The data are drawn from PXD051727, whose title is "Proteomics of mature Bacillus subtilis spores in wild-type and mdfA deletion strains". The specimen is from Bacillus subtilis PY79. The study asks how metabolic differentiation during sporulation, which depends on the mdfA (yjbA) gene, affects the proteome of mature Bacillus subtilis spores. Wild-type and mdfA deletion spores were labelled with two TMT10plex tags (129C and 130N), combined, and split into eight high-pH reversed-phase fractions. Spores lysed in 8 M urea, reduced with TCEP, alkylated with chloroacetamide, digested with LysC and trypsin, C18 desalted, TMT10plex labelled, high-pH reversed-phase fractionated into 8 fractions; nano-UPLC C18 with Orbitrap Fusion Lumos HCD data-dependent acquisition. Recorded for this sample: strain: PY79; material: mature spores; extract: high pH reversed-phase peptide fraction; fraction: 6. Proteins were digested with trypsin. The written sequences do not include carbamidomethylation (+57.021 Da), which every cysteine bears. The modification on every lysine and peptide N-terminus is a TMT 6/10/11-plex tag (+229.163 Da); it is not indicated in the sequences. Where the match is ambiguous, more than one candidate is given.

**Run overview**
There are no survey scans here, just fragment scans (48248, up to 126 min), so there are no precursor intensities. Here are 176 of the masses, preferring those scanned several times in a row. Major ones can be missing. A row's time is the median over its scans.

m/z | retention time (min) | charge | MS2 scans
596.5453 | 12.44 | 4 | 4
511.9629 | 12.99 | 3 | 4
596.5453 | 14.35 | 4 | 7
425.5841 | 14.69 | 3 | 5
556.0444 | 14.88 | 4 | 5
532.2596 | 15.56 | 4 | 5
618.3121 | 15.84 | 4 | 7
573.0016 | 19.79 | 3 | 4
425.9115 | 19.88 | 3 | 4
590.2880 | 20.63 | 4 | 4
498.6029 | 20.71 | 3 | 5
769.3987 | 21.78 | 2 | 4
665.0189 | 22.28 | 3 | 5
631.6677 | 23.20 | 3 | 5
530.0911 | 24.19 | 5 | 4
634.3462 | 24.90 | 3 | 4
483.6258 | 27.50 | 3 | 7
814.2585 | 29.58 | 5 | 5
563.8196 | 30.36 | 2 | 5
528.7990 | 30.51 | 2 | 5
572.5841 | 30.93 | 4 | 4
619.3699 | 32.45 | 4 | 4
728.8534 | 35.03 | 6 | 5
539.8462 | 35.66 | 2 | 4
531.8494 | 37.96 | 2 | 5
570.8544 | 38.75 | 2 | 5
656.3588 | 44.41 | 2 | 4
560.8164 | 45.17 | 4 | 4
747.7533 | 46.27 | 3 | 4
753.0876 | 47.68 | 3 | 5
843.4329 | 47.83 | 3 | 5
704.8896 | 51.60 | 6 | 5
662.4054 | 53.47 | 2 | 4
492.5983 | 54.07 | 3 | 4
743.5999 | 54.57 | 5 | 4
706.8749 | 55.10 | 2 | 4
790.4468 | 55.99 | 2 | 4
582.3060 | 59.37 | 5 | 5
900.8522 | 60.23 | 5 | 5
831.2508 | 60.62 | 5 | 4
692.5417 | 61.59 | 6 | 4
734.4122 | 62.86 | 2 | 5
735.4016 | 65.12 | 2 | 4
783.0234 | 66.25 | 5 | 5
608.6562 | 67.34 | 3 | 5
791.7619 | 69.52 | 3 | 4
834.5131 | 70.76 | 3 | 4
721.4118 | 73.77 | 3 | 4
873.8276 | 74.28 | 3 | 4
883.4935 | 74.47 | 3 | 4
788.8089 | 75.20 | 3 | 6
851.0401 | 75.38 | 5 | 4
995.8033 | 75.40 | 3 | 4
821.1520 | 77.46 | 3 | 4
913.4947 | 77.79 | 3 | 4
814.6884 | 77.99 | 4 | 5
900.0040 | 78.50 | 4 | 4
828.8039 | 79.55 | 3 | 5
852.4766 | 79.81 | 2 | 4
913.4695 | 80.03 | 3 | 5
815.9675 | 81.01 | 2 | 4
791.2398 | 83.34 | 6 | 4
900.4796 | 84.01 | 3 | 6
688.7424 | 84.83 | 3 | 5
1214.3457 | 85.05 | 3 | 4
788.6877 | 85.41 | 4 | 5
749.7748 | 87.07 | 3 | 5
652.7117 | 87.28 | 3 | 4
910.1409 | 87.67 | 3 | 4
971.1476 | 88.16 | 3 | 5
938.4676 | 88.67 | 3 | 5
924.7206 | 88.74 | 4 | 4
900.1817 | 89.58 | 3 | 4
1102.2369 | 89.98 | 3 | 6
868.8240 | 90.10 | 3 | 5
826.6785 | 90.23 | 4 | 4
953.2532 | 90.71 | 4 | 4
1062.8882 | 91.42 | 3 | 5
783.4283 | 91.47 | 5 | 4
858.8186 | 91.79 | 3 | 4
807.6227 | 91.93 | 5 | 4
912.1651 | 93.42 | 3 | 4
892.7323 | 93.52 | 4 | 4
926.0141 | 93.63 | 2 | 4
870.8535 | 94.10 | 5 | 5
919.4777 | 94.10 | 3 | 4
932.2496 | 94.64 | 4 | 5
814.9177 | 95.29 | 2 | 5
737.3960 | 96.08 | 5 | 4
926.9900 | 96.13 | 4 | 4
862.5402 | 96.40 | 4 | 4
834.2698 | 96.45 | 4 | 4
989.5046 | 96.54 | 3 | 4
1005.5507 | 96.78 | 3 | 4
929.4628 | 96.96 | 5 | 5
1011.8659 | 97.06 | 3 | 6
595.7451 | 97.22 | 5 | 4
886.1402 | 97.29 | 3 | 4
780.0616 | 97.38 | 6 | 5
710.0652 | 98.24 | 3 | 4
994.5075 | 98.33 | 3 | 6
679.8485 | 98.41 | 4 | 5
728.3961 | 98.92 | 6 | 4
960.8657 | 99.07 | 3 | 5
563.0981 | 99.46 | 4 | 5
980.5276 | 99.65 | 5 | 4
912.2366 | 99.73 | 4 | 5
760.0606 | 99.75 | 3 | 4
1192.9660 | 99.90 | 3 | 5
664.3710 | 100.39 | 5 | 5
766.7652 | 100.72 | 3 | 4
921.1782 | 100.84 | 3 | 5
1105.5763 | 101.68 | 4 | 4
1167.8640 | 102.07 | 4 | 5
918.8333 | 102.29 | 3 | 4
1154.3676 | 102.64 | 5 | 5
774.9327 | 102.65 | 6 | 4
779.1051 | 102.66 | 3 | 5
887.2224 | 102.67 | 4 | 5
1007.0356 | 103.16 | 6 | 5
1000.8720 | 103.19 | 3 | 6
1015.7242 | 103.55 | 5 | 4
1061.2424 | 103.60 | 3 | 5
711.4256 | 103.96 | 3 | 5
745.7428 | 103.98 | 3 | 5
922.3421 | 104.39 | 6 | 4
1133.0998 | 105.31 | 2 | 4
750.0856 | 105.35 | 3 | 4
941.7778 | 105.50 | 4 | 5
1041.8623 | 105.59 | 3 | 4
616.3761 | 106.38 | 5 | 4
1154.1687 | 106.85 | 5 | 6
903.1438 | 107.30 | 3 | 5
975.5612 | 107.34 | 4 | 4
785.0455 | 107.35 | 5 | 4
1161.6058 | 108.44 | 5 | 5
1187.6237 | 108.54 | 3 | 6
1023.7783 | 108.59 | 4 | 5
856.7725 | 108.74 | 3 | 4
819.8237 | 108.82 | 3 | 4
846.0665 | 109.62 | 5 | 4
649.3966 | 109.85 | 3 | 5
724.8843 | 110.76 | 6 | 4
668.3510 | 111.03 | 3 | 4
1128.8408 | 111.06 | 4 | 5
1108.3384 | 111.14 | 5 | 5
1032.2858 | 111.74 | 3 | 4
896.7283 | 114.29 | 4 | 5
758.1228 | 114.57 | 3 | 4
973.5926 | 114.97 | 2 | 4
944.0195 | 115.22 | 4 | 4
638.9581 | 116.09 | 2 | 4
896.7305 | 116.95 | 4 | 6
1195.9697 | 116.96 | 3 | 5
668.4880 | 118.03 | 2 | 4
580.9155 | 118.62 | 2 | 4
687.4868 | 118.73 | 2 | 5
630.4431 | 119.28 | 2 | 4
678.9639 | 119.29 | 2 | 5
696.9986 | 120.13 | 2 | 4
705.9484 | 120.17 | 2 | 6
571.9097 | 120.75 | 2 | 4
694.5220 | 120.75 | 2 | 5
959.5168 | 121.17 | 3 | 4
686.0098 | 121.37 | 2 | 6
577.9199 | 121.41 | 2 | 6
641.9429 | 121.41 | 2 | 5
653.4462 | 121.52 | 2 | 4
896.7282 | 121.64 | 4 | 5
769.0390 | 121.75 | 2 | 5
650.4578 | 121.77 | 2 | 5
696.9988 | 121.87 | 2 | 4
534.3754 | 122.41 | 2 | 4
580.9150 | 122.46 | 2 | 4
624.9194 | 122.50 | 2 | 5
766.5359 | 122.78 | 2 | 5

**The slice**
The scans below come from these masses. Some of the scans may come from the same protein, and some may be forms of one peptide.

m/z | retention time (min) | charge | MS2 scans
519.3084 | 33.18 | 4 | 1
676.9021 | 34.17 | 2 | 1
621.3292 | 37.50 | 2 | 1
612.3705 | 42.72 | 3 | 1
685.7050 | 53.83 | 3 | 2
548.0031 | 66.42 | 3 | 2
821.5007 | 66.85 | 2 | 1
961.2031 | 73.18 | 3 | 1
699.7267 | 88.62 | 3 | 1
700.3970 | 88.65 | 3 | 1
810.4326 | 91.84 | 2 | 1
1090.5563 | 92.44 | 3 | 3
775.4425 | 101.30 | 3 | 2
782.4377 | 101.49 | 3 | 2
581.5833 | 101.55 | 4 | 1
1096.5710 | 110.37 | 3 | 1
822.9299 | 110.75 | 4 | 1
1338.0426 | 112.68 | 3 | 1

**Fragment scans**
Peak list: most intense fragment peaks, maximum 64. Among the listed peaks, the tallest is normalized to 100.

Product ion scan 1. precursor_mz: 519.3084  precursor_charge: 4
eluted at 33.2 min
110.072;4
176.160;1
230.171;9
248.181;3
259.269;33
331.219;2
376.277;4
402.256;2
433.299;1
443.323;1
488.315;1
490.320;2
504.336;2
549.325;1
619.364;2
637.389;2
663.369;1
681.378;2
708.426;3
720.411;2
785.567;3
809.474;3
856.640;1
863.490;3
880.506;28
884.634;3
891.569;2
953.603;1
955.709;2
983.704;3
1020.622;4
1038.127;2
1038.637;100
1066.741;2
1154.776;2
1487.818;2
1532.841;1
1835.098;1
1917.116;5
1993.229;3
Ranking:
1. KVVVVM[+15.9949]SHTDQK, 90%
From: Probable coenzyme A transferase subunit beta (yodR, O34466)
Annotated peaks:
* 110.072 = H immonium
* 230.171 = tag ion
* 376.277 = y1
* 504.336 = y2
* 619.364 = y3
* 720.411 = y4
* 785.567 = b3
* 856.640 = a4
* 884.634 = b4
* 955.709 = a5
* 983.704 = b5
* 1066.741 = b6-CH4SO
* 1487.818 = y11

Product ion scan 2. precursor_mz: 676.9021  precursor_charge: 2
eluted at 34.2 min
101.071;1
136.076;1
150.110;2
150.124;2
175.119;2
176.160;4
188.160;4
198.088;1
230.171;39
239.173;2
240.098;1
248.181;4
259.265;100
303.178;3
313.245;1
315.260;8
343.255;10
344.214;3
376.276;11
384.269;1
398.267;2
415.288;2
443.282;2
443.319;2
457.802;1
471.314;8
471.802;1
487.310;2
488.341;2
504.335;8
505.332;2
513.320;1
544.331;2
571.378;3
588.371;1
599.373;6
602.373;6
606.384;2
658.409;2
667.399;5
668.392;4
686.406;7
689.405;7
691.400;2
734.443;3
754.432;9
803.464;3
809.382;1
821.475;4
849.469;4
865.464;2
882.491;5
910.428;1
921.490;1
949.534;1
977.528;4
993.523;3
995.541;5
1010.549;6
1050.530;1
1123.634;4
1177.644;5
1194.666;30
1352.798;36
Ranking:
1. LQQSYQK, 99%
From: Uncharacterized protein YusN (yusN, O32180)
Annotated peaks:
* 101.071 = Q immonium
* 136.076 = Y immonium
* 230.171 = tag ion
* 315.260 = a1
* 343.255 = b1
* 376.276 = y1
* 443.319 = a2
* 471.314 = b2
* 487.310 = y2-NH3
* 504.335 = y2
* 571.378 = a3
* 599.373 = b3
* 658.409 = a4
* 667.399 = y3
* 668.392 = parent-NH3++
* 686.406 = b4
* 754.432 = y4
* 821.475 = a5
* 849.469 = b5
* 865.464 = y5-NH3
* 882.491 = y5
* 949.534 = a6
* 977.528 = b6
* 993.523 = y6-NH3
* 1010.549 = y6
* 1352.798 = parent
Probably co-isolated: NVTFTEEQR (2+), giving y1 175.119, y2 303.178, b2 443.282, b3 544.331, b4 691.400, y6 809.382, y7 910.428, b6 921.490, b7 1050.530

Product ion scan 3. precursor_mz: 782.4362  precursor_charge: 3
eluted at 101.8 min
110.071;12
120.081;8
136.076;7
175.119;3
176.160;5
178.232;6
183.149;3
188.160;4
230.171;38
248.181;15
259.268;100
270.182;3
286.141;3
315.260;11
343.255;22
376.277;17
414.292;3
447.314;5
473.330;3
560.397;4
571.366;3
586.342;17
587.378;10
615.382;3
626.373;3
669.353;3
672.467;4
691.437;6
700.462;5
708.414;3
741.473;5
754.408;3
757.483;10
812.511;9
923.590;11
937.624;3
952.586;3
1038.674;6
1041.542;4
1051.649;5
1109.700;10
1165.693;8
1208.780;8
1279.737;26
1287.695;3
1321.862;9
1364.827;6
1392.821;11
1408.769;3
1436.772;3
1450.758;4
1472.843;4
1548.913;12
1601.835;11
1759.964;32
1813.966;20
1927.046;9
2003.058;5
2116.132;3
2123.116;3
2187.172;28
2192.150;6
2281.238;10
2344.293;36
Ranking:
1. LAGDPIVYEQVAFPFAK + a sodium ion in place of a proton (+21.982 Da) (site open), 90%
From: Probable amino-acid-binding protein YxeM (yxeM, P54952)
Annotated peaks:
* 120.081 = F immonium
* 136.076 = Y immonium
* 230.171 = tag ion
* 315.260 = a1
* 343.255 = b1
* 376.277 = y1
* 414.292 = b2
* 447.314 = y2
* 586.342 = b4
* 691.437 = y4
* 1287.695 = y9
* 1408.769 = a11
* 1436.772 = b11
* 1450.758 = y10
* 1759.964 = y13
* 2003.058 = y16

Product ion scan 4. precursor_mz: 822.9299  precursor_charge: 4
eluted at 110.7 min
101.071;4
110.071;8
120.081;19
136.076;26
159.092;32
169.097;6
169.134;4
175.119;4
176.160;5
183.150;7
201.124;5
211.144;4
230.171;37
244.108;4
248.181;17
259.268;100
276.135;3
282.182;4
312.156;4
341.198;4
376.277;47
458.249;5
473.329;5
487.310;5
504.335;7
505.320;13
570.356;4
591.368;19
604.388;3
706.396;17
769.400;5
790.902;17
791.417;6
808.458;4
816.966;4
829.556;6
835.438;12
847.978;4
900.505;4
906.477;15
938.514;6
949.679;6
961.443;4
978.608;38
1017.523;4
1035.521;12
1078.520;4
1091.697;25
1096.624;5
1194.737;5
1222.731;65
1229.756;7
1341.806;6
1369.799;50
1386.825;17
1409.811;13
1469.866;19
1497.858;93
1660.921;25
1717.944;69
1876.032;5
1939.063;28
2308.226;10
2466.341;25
Ranking:
1. KLYDLMFQYGWYSVEAEDSQK at M+1, 99%
From: Uncharacterized protein YusN (yusN, O32180)
Annotated peaks:
* 101.071 = Q immonium
* 120.081 = F immonium
* 136.076 = Y immonium
* 159.092 = W immonium
* 230.171 = tag ion
* 244.108 = internal GW
* 276.135 = internal FQ
* 376.277 = y1
* 487.310 = y2-NH3
* 504.335 = y2
* 591.368 = y3
* 706.396 = y4
* 835.438 = y5
* 906.477 = y6
* 978.608 = b4
* 1035.521 = y7
* 1091.697 = b5
* 1194.737 = a6
* 1222.731 = b6
* 1341.806 = a7
* 1369.799 = b7
* 1469.866 = a8
* 1497.858 = b8
* 1660.921 = b9
* 1717.944 = b10

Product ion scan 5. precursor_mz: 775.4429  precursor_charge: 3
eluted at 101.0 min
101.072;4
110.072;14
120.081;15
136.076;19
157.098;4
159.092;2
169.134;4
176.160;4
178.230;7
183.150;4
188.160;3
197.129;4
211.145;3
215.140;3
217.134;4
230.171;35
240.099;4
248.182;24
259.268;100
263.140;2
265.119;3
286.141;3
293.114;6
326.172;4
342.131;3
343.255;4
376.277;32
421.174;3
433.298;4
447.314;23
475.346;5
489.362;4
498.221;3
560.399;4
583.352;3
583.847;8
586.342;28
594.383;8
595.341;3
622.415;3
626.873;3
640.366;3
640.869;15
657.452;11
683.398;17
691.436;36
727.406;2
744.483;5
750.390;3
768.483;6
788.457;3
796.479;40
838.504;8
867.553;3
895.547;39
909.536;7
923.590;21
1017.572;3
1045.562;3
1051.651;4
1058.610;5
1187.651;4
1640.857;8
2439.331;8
Ranking:
1. LAGDPIVYEQVAFPFAK at M+1, 99%
From: Probable amino-acid-binding protein YxeM (yxeM, P54952)
Annotated peaks:
* 101.072 = Q immonium
* 120.081 = F immonium
* 136.076 = Y immonium
* 183.150 = internal PI-CO
* 211.145 = internal PI
* 230.171 = tag ion
* 263.140 = internal VY
* 265.119 = internal YE-CO
* 293.114 = internal YE
* 326.172 = internal DPI
* 343.255 = b1
* 376.277 = y1
* 421.174 = internal YEQ
* 447.314 = y2
* 586.342 = b4
* 594.383 = y3
* 683.398 = b5
* 691.436 = y4
* 768.483 = a6
* 796.479 = b6
* 838.504 = y5
* 867.553 = a7
* 895.547 = b7
* 909.536 = y6
* 1058.610 = b8
* 1187.651 = b9

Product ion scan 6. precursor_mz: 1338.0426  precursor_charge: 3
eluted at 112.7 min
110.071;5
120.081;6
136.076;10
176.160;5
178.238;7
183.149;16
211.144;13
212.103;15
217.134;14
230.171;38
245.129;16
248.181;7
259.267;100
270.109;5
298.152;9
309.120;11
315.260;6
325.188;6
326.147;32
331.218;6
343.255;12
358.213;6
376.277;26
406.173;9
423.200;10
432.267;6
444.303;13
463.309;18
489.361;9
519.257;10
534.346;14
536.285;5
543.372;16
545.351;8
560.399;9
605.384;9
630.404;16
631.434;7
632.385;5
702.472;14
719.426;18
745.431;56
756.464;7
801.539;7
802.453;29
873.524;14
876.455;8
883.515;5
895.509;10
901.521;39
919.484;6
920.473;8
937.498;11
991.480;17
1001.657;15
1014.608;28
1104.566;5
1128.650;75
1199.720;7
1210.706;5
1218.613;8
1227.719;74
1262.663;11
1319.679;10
Ranking: not identified

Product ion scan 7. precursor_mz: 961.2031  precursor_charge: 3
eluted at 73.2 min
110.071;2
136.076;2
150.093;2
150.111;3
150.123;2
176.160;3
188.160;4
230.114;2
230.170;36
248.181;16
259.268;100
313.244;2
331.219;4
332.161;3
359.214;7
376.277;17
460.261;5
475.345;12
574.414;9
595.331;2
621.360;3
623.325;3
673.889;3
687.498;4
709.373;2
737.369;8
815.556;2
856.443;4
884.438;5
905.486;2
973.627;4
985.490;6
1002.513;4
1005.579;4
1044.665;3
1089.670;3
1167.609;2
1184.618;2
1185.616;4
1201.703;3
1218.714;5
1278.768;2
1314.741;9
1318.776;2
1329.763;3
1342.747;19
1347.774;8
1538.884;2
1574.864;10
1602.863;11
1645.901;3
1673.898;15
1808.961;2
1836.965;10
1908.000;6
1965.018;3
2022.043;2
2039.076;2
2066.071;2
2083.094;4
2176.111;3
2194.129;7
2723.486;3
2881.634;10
Ranking:
1. ETYNFTKPYAYAGTQIVVK at M+1, 90%
From: Probable amino-acid-binding protein YxeM (yxeM, P54952)
Annotated peaks:
* 136.076 = Y immonium
* 230.114 = internal AGT
* 230.170 = tag ion
* 331.219 = a1
* 332.161 = internal PYA
* 359.214 = b1
* 376.277 = y1
* 460.261 = b2
* 475.345 = y2
* 574.414 = y3
* 595.331 = a3
* 623.325 = b3
* 687.498 = y4
* 709.373 = a4
* 737.369 = b4
* 815.556 = y5
* 856.443 = a5
* 884.438 = b5
* 973.627 = y7
* 985.490 = b6
* 1044.665 = y8
* 1278.768 = y10
* 1314.741 = a7
* 1342.747 = b7
* 1538.884 = y12
* 1574.864 = a9
* 1602.863 = b9
* 1645.901 = a10
* 1673.898 = b10
* 1808.961 = a11
* 1836.965 = b11
* 1908.000 = b12
* 1965.018 = b13
* 2066.071 = b14
* 2176.111 = b15-H2O
* 2194.129 = b15

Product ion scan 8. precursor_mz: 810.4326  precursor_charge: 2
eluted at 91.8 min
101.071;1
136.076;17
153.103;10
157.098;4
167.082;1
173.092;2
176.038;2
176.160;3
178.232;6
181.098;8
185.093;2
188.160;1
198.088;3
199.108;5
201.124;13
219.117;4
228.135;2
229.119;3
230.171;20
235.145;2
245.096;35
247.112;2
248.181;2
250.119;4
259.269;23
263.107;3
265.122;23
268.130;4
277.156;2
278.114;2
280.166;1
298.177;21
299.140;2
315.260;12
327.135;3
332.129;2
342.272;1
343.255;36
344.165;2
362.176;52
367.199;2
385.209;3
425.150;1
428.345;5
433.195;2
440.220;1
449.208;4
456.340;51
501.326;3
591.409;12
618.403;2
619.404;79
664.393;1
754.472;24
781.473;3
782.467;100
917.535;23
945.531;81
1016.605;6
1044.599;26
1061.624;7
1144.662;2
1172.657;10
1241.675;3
Ranking: unassigned
A peptide near this m/z would explain some peaks: LLYYYVQSPM[+15.9949]V (2+), giving y2 265.122, y3 362.176, y4 449.208, b2 456.340, b3 619.404, b4 782.467, b5 945.531, b6 1044.599, b7 1172.657

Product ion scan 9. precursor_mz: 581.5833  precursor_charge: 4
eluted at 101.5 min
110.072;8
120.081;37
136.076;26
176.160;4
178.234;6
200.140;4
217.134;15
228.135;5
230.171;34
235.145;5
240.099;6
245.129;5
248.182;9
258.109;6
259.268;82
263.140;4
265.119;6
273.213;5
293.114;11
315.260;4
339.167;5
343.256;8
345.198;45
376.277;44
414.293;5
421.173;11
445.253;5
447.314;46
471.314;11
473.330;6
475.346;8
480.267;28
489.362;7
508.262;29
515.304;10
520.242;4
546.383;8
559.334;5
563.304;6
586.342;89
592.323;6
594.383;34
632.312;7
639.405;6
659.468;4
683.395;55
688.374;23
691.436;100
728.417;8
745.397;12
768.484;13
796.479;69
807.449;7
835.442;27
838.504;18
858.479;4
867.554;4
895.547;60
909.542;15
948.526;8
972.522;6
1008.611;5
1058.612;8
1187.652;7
Relative to scan 3, this peptide measures about 21.98 Da lighter. The peaks in common include scan 3's b1, b2, b4, y1, y2 and y4.
Ranking:
1. LAGDPIVYEQVAFPFAK, 99%
From: Probable amino-acid-binding protein YxeM (yxeM, P54952)
Annotated peaks:
* 120.081 = F immonium
* 136.076 = Y immonium
* 200.140 = internal QV-CO
* 217.134 = internal FP-CO
* 228.135 = internal QV
* 230.171 = tag ion
* 235.145 = internal VY-CO
* 240.099 = internal EQ-H2O
* 245.129 = internal FP
* 258.109 = internal EQ
* 263.140 = internal VY
* 265.119 = internal YE-CO
* 293.114 = internal YE
* 315.260 = a1
* 343.256 = b1
* 376.277 = y1
* 414.293 = b2
* 421.173 = internal YEQ
* 447.314 = y2
* 471.314 = b3
* 520.242 = internal VYEQ
* 586.342 = b4
* 594.383 = y3
* 683.395 = b5
* 691.436 = y4
* 768.484 = a6
* 796.479 = b6
* 838.504 = y5
* 867.554 = a7
* 895.547 = b7
* 909.542 = y6
* 1008.611 = y7
* 1058.612 = b8
* 1187.652 = b9
Probably co-isolated: DTDAILNLLAVK (3+), giving y2 475.346, y3 546.383, b4 632.312, y4 659.468, b5 745.397, b6 858.479, b7 972.522

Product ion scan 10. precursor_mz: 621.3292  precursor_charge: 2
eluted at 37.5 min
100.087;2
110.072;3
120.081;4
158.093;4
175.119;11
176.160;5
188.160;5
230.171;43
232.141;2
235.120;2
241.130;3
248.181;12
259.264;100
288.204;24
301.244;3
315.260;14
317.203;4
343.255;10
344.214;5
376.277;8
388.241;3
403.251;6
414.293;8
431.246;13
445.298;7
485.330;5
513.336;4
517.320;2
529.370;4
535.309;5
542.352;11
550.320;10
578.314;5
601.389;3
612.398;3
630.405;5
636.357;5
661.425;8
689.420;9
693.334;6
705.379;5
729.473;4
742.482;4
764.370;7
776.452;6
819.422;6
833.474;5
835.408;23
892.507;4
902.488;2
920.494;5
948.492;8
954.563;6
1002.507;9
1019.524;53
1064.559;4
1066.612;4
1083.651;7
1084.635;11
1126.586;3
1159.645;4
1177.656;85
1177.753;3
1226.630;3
Ranking:
1. IAAGFSGSM[+15.9949]R, 90%
From: Uncharacterized protein YoxB (yoxB, P28671)
Annotated peaks:
* 120.081 = F immonium
* 158.093 = y1-NH3
* 175.119 = y1
* 230.171 = tag ion
* 315.260 = a1
* 343.255 = b1
* 414.293 = b2
* 485.330 = b3
* 542.352 = b4
* 661.425 = a5
* 689.420 = b5
* 693.334 = y7-CH4SO
* 764.370 = y8-CH4SO
* 776.452 = b6
* 833.474 = b7
* 835.408 = y9-CH4SO
* 902.488 = b8-H2O

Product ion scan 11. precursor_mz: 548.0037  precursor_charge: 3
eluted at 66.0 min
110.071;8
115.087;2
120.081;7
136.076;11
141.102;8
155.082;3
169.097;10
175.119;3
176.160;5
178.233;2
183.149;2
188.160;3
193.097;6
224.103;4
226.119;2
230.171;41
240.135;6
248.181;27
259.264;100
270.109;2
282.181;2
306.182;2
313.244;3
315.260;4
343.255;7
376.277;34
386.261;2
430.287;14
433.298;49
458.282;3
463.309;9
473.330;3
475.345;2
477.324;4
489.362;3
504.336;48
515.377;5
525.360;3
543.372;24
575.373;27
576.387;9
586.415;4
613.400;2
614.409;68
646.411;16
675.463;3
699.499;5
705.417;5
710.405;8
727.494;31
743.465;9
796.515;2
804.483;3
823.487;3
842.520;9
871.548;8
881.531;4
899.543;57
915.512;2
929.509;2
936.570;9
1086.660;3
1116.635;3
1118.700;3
Ranking:
1. LSIAIDGPAAAGK, 99%
From: Cytidylate kinase (cmk, P38493)
Annotated peaks:
* 141.102 = internal PA-CO
* 155.082 = internal GP
* 169.097 = internal PA
* 226.119 = internal GPA
* 230.171 = tag ion
* 240.135 = internal PAA
* 270.109 = internal DGP
* 315.260 = a1
* 343.255 = b1
* 376.277 = y1
* 430.287 = b2
* 433.298 = y2
* 504.336 = y3
* 515.377 = a3
* 525.360 = b3-H2O
* 543.372 = b3
* 575.373 = y4
* 586.415 = a4
* 614.409 = b4
* 646.411 = y5
* 699.499 = a5
* 727.494 = b5
* 743.465 = y6
* 842.520 = b6
* 871.548 = a7
* 881.531 = b7-H2O
* 899.543 = b7
* 915.512 = y8

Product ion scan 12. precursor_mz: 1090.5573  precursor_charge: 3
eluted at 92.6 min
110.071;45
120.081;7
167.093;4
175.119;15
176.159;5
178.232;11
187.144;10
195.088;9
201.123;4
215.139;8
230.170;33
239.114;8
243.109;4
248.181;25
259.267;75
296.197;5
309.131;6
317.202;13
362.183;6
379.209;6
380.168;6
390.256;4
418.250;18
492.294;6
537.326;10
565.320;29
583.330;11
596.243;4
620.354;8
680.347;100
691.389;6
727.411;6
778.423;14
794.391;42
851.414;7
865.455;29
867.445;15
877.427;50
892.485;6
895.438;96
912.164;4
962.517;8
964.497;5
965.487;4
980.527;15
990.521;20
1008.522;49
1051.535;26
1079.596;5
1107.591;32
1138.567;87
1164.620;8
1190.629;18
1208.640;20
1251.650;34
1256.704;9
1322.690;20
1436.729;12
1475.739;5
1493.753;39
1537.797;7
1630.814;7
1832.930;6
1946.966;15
Ranking: unassigned

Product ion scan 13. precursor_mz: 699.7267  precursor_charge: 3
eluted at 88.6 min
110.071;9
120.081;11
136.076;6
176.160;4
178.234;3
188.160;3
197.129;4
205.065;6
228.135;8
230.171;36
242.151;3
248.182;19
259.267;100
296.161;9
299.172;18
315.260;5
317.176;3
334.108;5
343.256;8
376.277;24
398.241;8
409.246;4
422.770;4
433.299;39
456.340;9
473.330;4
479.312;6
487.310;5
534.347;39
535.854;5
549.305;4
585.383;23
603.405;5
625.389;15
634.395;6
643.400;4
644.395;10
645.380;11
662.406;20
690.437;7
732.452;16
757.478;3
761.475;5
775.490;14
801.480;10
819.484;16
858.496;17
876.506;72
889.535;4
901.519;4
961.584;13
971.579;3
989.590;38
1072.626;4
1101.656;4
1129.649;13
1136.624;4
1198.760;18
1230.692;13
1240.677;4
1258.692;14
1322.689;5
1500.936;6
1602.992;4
Ranking:
1. LLEFSGLM[+15.9949]GELQTGK, 99%
From: Probable amino-acid-binding protein YxeM (yxeM, P54952)
Annotated peaks:
* 120.081 = F immonium
* 205.065 = internal M[+15.9949]G
* 230.171 = tag ion
* 242.151 = internal LQ
* 315.260 = a1
* 334.108 = internal M[+15.9949]GE
* 343.256 = b1
* 376.277 = y1
* 433.299 = y2
* 456.340 = b2
* 534.347 = y3
* 585.383 = b3
* 644.395 = y4-H2O
* 645.380 = y4-NH3
* 662.406 = y4
* 732.452 = b4
* 757.478 = y5-H2O
* 775.490 = y5
* 801.480 = b5-H2O
* 819.484 = b5
* 858.496 = b6-H2O
* 876.506 = b6
* 971.579 = b7-H2O
* 989.590 = b7
* 1072.626 = b8-CH4SO
* 1129.649 = b9-CH4SO
* 1136.624 = b8
* 1258.692 = b10-CH4SO
* 1322.689 = b10

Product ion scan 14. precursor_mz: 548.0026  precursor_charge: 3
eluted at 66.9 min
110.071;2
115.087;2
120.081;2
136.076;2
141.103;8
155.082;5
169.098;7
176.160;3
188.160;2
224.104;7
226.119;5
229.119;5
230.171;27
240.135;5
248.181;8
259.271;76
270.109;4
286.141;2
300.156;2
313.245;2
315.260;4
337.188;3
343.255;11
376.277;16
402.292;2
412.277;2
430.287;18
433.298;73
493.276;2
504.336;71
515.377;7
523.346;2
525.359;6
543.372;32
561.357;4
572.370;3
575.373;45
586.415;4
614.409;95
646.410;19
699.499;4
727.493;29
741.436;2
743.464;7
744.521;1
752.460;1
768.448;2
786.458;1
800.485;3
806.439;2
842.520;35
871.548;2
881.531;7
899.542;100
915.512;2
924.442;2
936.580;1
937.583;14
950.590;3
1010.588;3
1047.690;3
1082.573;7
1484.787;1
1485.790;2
The same precursor as scan 11. Shared peaks include scan 11's b7, y1, y2, y3, y4, y5, y6 and y8.
Ranking:
1. LSIAIDGPAAAGK, 99%
From: Cytidylate kinase (cmk, P38493)
Annotated peaks:
* 141.103 = internal PA-CO
* 155.082 = internal GP
* 169.098 = internal PA
* 226.119 = internal GPA
* 229.119 = internal ID
* 230.171 = tag ion
* 240.135 = internal PAA
* 270.109 = internal DGP
* 286.141 = internal IDG
* 300.156 = internal AID
* 315.260 = a1
* 343.255 = b1
* 376.277 = y1
* 402.292 = a2
* 412.277 = b2-H2O
* 430.287 = b2
* 433.298 = y2
* 504.336 = y3
* 515.377 = a3
* 525.359 = b3-H2O
* 543.372 = b3
* 575.373 = y4
* 586.415 = a4
* 614.409 = b4
* 646.410 = y5
* 699.499 = a5
* 727.493 = b5
* 743.464 = y6
* 800.485 = y7
* 842.520 = b6
* 871.548 = a7
* 881.531 = b7-H2O
* 899.542 = b7
* 915.512 = y8
* 1010.588 = y9-H2O

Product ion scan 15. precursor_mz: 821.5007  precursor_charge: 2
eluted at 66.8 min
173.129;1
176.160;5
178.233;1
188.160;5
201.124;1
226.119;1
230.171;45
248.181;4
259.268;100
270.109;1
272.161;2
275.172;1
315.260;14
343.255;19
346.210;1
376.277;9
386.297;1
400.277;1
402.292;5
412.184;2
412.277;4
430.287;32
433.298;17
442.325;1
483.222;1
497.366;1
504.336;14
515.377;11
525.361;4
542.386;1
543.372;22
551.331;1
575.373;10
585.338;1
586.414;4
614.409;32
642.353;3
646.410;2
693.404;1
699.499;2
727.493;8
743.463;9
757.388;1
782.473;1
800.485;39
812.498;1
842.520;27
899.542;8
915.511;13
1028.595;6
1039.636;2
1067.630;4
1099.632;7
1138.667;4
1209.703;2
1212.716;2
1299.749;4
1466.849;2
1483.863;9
The same neutral mass as scan 14, at another charge and at about the same time. Shared peaks include that scan's y1, y2, y3, y4, y5, y6, y7 and y8.
Ranking:
1. LSIAIDGPAAAGK, 99%
From: Cytidylate kinase (cmk, P38493)
Annotated peaks:
* 173.129 = internal SI-CO
* 201.124 = internal SI
* 226.119 = internal GPA
* 230.171 = tag ion
* 270.109 = internal DGP
* 272.161 = internal SIA
* 315.260 = a1
* 343.255 = b1
* 376.277 = y1
* 402.292 = a2
* 412.277 = b2-H2O
* 430.287 = b2
* 433.298 = y2
* 504.336 = y3
* 515.377 = a3
* 525.361 = b3-H2O
* 543.372 = b3
* 575.373 = y4
* 586.414 = a4
* 614.409 = b4
* 646.410 = y5
* 699.499 = a5
* 727.493 = b5
* 743.463 = y6
* 800.485 = y7
* 812.498 = parent-H2O++
* 842.520 = b6
* 899.542 = b7
* 915.511 = y8
* 1028.595 = y9
* 1039.636 = a9
* 1067.630 = b9
* 1099.632 = y10
* 1138.667 = b10
* 1209.703 = b11
* 1212.716 = y11
* 1299.749 = y12

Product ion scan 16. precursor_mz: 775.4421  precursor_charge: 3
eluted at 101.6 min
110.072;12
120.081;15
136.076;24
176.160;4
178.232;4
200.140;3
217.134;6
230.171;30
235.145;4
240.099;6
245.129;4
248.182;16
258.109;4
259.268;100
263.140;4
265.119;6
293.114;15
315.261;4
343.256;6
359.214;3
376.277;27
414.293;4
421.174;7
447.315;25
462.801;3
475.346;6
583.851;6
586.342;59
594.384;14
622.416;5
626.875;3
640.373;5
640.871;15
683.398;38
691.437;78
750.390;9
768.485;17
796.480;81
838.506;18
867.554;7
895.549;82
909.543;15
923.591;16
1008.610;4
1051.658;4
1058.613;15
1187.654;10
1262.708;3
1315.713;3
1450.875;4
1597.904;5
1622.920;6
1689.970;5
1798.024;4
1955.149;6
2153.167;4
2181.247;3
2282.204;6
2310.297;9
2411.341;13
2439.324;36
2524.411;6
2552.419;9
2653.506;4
Ranking:
1. LAGDPIVYEQVAFPFAK at M+1, 99%
From: Probable amino-acid-binding protein YxeM (yxeM, P54952)
Annotated peaks:
* 120.081 = F immonium
* 136.076 = Y immonium
* 217.134 = internal FP-CO
* 230.171 = tag ion
* 235.145 = internal VY-CO
* 240.099 = internal EQ-H2O
* 245.129 = internal FP
* 258.109 = internal EQ
* 263.140 = internal VY
* 265.119 = internal YE-CO
* 293.114 = internal YE
* 315.261 = a1
* 343.256 = b1
* 376.277 = y1
* 414.293 = b2
* 421.174 = internal YEQ
* 447.315 = y2
* 586.342 = b4
* 594.384 = y3
* 683.398 = b5
* 691.437 = y4
* 768.485 = a6
* 796.480 = b6
* 838.506 = y5
* 867.554 = a7
* 895.549 = b7
* 909.543 = y6
* 1008.610 = y7
* 1058.613 = b8
* 1187.654 = b9
* 1315.713 = b10
* 1622.920 = y12-H2O

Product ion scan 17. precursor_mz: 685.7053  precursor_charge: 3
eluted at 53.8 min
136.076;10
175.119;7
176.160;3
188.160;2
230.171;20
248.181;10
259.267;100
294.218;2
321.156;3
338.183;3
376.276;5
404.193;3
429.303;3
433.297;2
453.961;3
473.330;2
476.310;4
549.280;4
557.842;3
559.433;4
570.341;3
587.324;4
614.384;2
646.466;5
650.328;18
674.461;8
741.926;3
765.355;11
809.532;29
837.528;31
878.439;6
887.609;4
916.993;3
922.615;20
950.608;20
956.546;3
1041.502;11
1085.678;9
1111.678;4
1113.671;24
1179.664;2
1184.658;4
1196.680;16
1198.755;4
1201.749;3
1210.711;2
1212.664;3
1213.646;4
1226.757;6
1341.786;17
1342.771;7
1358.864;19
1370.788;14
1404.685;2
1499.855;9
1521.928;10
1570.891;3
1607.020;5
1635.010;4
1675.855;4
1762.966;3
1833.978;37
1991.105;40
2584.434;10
Ranking:
1. KSYIYIDTGAM[+15.9949]YR, 99%
From: Cytidylate kinase (cmk, P38493)
Annotated peaks:
* 136.076 = Y immonium
* 175.119 = y1
* 230.171 = tag ion
* 294.218 = b1++
* 321.156 = y2-NH3
* 338.183 = y2
* 549.280 = y5-CH4SO
* 559.433 = a1
* 646.466 = a2
* 650.328 = y6-CH4SO
* 674.461 = b2
* 765.355 = y7-CH4SO
* 809.532 = a3
* 837.528 = b3
* 878.439 = y8-CH4SO
* 922.615 = a4
* 950.608 = b4
* 1041.502 = y9-CH4SO
* 1085.678 = a5
* 1113.671 = b5
* 1198.755 = a6
* 1226.757 = b6
* 1341.786 = b7
* 1404.685 = y12-CH4SO
* 1499.855 = b9
* 1570.891 = b10

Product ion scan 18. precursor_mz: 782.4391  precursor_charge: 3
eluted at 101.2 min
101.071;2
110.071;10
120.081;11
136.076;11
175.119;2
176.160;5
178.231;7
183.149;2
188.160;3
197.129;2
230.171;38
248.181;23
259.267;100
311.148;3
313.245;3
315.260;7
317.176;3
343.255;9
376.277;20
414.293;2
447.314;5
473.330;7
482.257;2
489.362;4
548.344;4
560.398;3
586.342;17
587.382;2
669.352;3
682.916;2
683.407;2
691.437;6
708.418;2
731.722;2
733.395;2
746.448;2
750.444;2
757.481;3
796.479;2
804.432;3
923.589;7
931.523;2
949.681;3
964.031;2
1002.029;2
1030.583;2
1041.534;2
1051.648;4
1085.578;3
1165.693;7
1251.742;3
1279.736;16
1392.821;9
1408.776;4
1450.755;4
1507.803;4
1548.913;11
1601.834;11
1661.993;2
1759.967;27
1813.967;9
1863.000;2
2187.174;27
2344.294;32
Same neutral mass and time as scan 3, whose b2, b4, y2, y4, y10 and y13 recur. So this is probably the same peptide, though this scan can't settle it alone.
Ranking: not identified

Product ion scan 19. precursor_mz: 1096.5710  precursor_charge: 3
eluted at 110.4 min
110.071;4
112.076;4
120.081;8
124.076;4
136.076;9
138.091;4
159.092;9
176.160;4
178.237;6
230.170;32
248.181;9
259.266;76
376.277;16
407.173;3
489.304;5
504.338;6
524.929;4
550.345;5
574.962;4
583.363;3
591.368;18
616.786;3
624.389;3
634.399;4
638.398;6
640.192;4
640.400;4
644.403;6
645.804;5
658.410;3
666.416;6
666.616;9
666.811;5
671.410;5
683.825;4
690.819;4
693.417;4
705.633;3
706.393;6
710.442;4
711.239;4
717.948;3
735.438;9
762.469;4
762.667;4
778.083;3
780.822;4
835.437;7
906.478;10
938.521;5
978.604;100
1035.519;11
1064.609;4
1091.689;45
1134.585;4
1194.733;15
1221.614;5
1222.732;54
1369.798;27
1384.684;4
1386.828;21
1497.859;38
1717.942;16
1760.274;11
Ranking:
1. KLYDLMFQYGWYSVEAEDSQK, 99%
From: Uncharacterized protein YusN (yusN, O32180)
Annotated peaks:
* 120.081 = F immonium
* 136.076 = Y immonium
* 159.092 = W immonium
* 230.170 = tag ion
* 376.277 = y1
* 407.173 = internal MFQ
* 504.338 = y2
* 591.368 = y3
* 706.393 = y4
* 835.437 = y5
* 906.478 = y6
* 978.604 = b4
* 1035.519 = y7
* 1091.689 = b5
* 1134.585 = y8
* 1194.733 = a6
* 1221.614 = y9
* 1222.732 = b6
* 1369.798 = b7
* 1384.684 = y10
* 1497.859 = b8
* 1717.942 = b10

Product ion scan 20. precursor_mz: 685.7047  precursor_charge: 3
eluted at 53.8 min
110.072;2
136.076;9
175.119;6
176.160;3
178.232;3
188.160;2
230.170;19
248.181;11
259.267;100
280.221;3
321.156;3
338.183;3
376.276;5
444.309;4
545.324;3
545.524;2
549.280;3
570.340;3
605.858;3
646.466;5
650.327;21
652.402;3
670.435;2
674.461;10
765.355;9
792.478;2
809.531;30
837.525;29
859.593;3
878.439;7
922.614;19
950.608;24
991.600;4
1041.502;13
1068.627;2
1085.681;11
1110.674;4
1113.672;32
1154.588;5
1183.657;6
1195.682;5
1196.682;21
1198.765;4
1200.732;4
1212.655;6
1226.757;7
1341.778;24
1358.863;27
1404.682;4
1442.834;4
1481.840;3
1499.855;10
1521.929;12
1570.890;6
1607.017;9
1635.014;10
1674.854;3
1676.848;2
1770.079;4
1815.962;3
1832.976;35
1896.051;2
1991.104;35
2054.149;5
Same precursor as scan 17 and at about the same time. The peaks in common include scan 17's b4, b5, b6, b7, b9, b10, y1 and y2.
Ranking:
1. KSYIYIDTGAM[+15.9949]YR, 99%
From: Cytidylate kinase (cmk, P38493)
Annotated peaks:
* 136.076 = Y immonium
* 175.119 = y1
* 230.170 = tag ion
* 321.156 = y2-NH3
* 338.183 = y2
* 549.280 = y5-CH4SO
* 646.466 = a2
* 650.327 = y6-CH4SO
* 674.461 = b2
* 765.355 = y7-CH4SO
* 809.531 = a3
* 837.525 = b3
* 878.439 = y8-CH4SO
* 922.614 = a4
* 950.608 = b4
* 1041.502 = y9-CH4SO
* 1085.681 = a5
* 1113.672 = b5
* 1154.588 = y10-CH4SO
* 1198.765 = a6
* 1226.757 = b6
* 1341.778 = b7
* 1404.682 = y12-CH4SO
* 1442.834 = b8
* 1481.840 = b9-H2O
* 1499.855 = b9
* 1570.890 = b10

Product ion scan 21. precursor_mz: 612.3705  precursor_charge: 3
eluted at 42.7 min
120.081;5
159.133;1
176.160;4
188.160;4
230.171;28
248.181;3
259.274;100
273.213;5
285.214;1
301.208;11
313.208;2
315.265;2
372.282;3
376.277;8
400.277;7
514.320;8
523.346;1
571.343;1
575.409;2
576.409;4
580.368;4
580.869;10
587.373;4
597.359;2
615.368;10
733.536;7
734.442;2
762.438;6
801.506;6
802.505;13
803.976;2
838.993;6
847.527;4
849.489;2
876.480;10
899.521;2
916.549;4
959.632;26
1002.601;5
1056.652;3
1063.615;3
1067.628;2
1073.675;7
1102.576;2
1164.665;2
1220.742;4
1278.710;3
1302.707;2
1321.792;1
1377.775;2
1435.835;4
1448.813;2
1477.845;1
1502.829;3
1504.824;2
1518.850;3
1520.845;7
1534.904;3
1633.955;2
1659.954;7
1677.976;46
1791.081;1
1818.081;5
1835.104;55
Ranking:
1. AVNTFNPEKK, 99%
From: RNA polymerase sigma-E factor (sigE, P06222)
Annotated peaks:
* 120.081 = F immonium
* 230.171 = tag ion
* 273.213 = a1
* 301.208 = b1
* 372.282 = a2
* 376.277 = y1
* 400.277 = b2
* 514.320 = b3
* 587.373 = a4
* 597.359 = b4-H2O
* 615.368 = b4
* 733.536 = y2
* 734.442 = a5
* 762.438 = b5
* 876.480 = b6
* 959.632 = y4
* 1056.652 = y5-NH3
* 1073.675 = y5
* 1102.576 = b8
* 1220.742 = y6
* 1321.792 = y7
* 1435.835 = y8
* 1534.904 = y9
* 1835.104 = parent

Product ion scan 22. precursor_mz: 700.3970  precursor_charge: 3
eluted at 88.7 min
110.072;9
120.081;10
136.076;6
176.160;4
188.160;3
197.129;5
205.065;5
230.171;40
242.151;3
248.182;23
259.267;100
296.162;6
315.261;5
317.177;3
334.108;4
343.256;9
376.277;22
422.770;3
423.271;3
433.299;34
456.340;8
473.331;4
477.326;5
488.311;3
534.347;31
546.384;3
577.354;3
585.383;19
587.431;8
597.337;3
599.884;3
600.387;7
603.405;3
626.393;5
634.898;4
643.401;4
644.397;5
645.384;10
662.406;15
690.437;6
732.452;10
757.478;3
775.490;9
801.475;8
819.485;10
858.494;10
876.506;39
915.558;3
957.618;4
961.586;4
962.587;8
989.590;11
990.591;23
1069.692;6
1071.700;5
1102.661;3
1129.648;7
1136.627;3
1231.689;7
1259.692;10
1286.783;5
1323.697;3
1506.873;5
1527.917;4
Ranking:
1. LLEFSGLM[+15.9949]GELQTGK at M+2, 99%
From: Probable amino-acid-binding protein YxeM (yxeM, P54952)
Annotated peaks:
* 120.081 = F immonium
* 205.065 = internal M[+15.9949]G
* 230.171 = tag ion
* 242.151 = internal LQ
* 315.261 = a1
* 334.108 = internal M[+15.9949]GE
* 343.256 = b1
* 376.277 = y1
* 433.299 = y2
* 456.340 = b2
* 534.347 = y3
* 585.383 = b3
* 644.397 = y4-H2O
* 645.384 = y4-NH3
* 662.406 = y4
* 732.452 = b4
* 757.478 = y5-H2O
* 775.490 = y5
* 801.475 = b5-H2O
* 819.485 = b5
* 858.494 = b6-H2O
* 876.506 = b6
* 989.590 = b7
* 990.591 = b7 13C
* 1129.648 = b9-CH4SO
* 1136.627 = b8

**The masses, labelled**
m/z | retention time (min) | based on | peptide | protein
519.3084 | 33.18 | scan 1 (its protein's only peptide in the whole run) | KVVVVM[+15.9949]SHTDQK | yodR (rests on one peptide)
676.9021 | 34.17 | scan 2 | LQQSYQK | yusN
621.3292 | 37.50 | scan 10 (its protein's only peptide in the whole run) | IAAGFSGSM[+15.9949]R | yoxB (rests on one peptide)
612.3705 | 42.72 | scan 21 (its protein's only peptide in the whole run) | AVNTFNPEKK | sigE (rests on one peptide)
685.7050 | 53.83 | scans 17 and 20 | KSYIYIDTGAM[+15.9949]YR | cmk
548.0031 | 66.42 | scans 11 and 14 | LSIAIDGPAAAGK | cmk
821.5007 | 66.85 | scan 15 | LSIAIDGPAAAGK | cmk
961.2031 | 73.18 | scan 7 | ETYNFTKPYAYAGTQIVVK at M+1 | yxeM
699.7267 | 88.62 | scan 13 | LLEFSGLM[+15.9949]GELQTGK | yxeM
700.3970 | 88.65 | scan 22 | LLEFSGLM[+15.9949]GELQTGK at M+2 | yxeM
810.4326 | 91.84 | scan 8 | unknown | -
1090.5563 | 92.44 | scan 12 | unknown | -
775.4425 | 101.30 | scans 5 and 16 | LAGDPIVYEQVAFPFAK at M+1 | yxeM
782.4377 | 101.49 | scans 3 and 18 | LAGDPIVYEQVAFPFAK with a sodium ion in place of a proton (+21.982 Da) (unlocalised) | yxeM
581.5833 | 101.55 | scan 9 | LAGDPIVYEQVAFPFAK | yxeM
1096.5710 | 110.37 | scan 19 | KLYDLMFQYGWYSVEAEDSQK | yusN
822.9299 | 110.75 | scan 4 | KLYDLMFQYGWYSVEAEDSQK at M+1 | yusN
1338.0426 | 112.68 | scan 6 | unknown | -

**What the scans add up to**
- Scans 2, 4 and 19: 2 peptides of Uncharacterized protein YusN (yusN, O32180). These scans cover residues 70-97 of its 110 residues.
- Scans 3, 5, 7, 9, 13, 16 and 22: 3 peptides of Probable amino-acid-binding protein YxeM (yxeM, P54952). These scans cover residues 77-91, 107-125 and 206-222 of its 264 residues.
- Scans 11, 14, 15, 17 and 20: 2 peptides of Cytidylate kinase (cmk, P38493). These scans cover residues 5-17 and 28-40 of its 224 residues.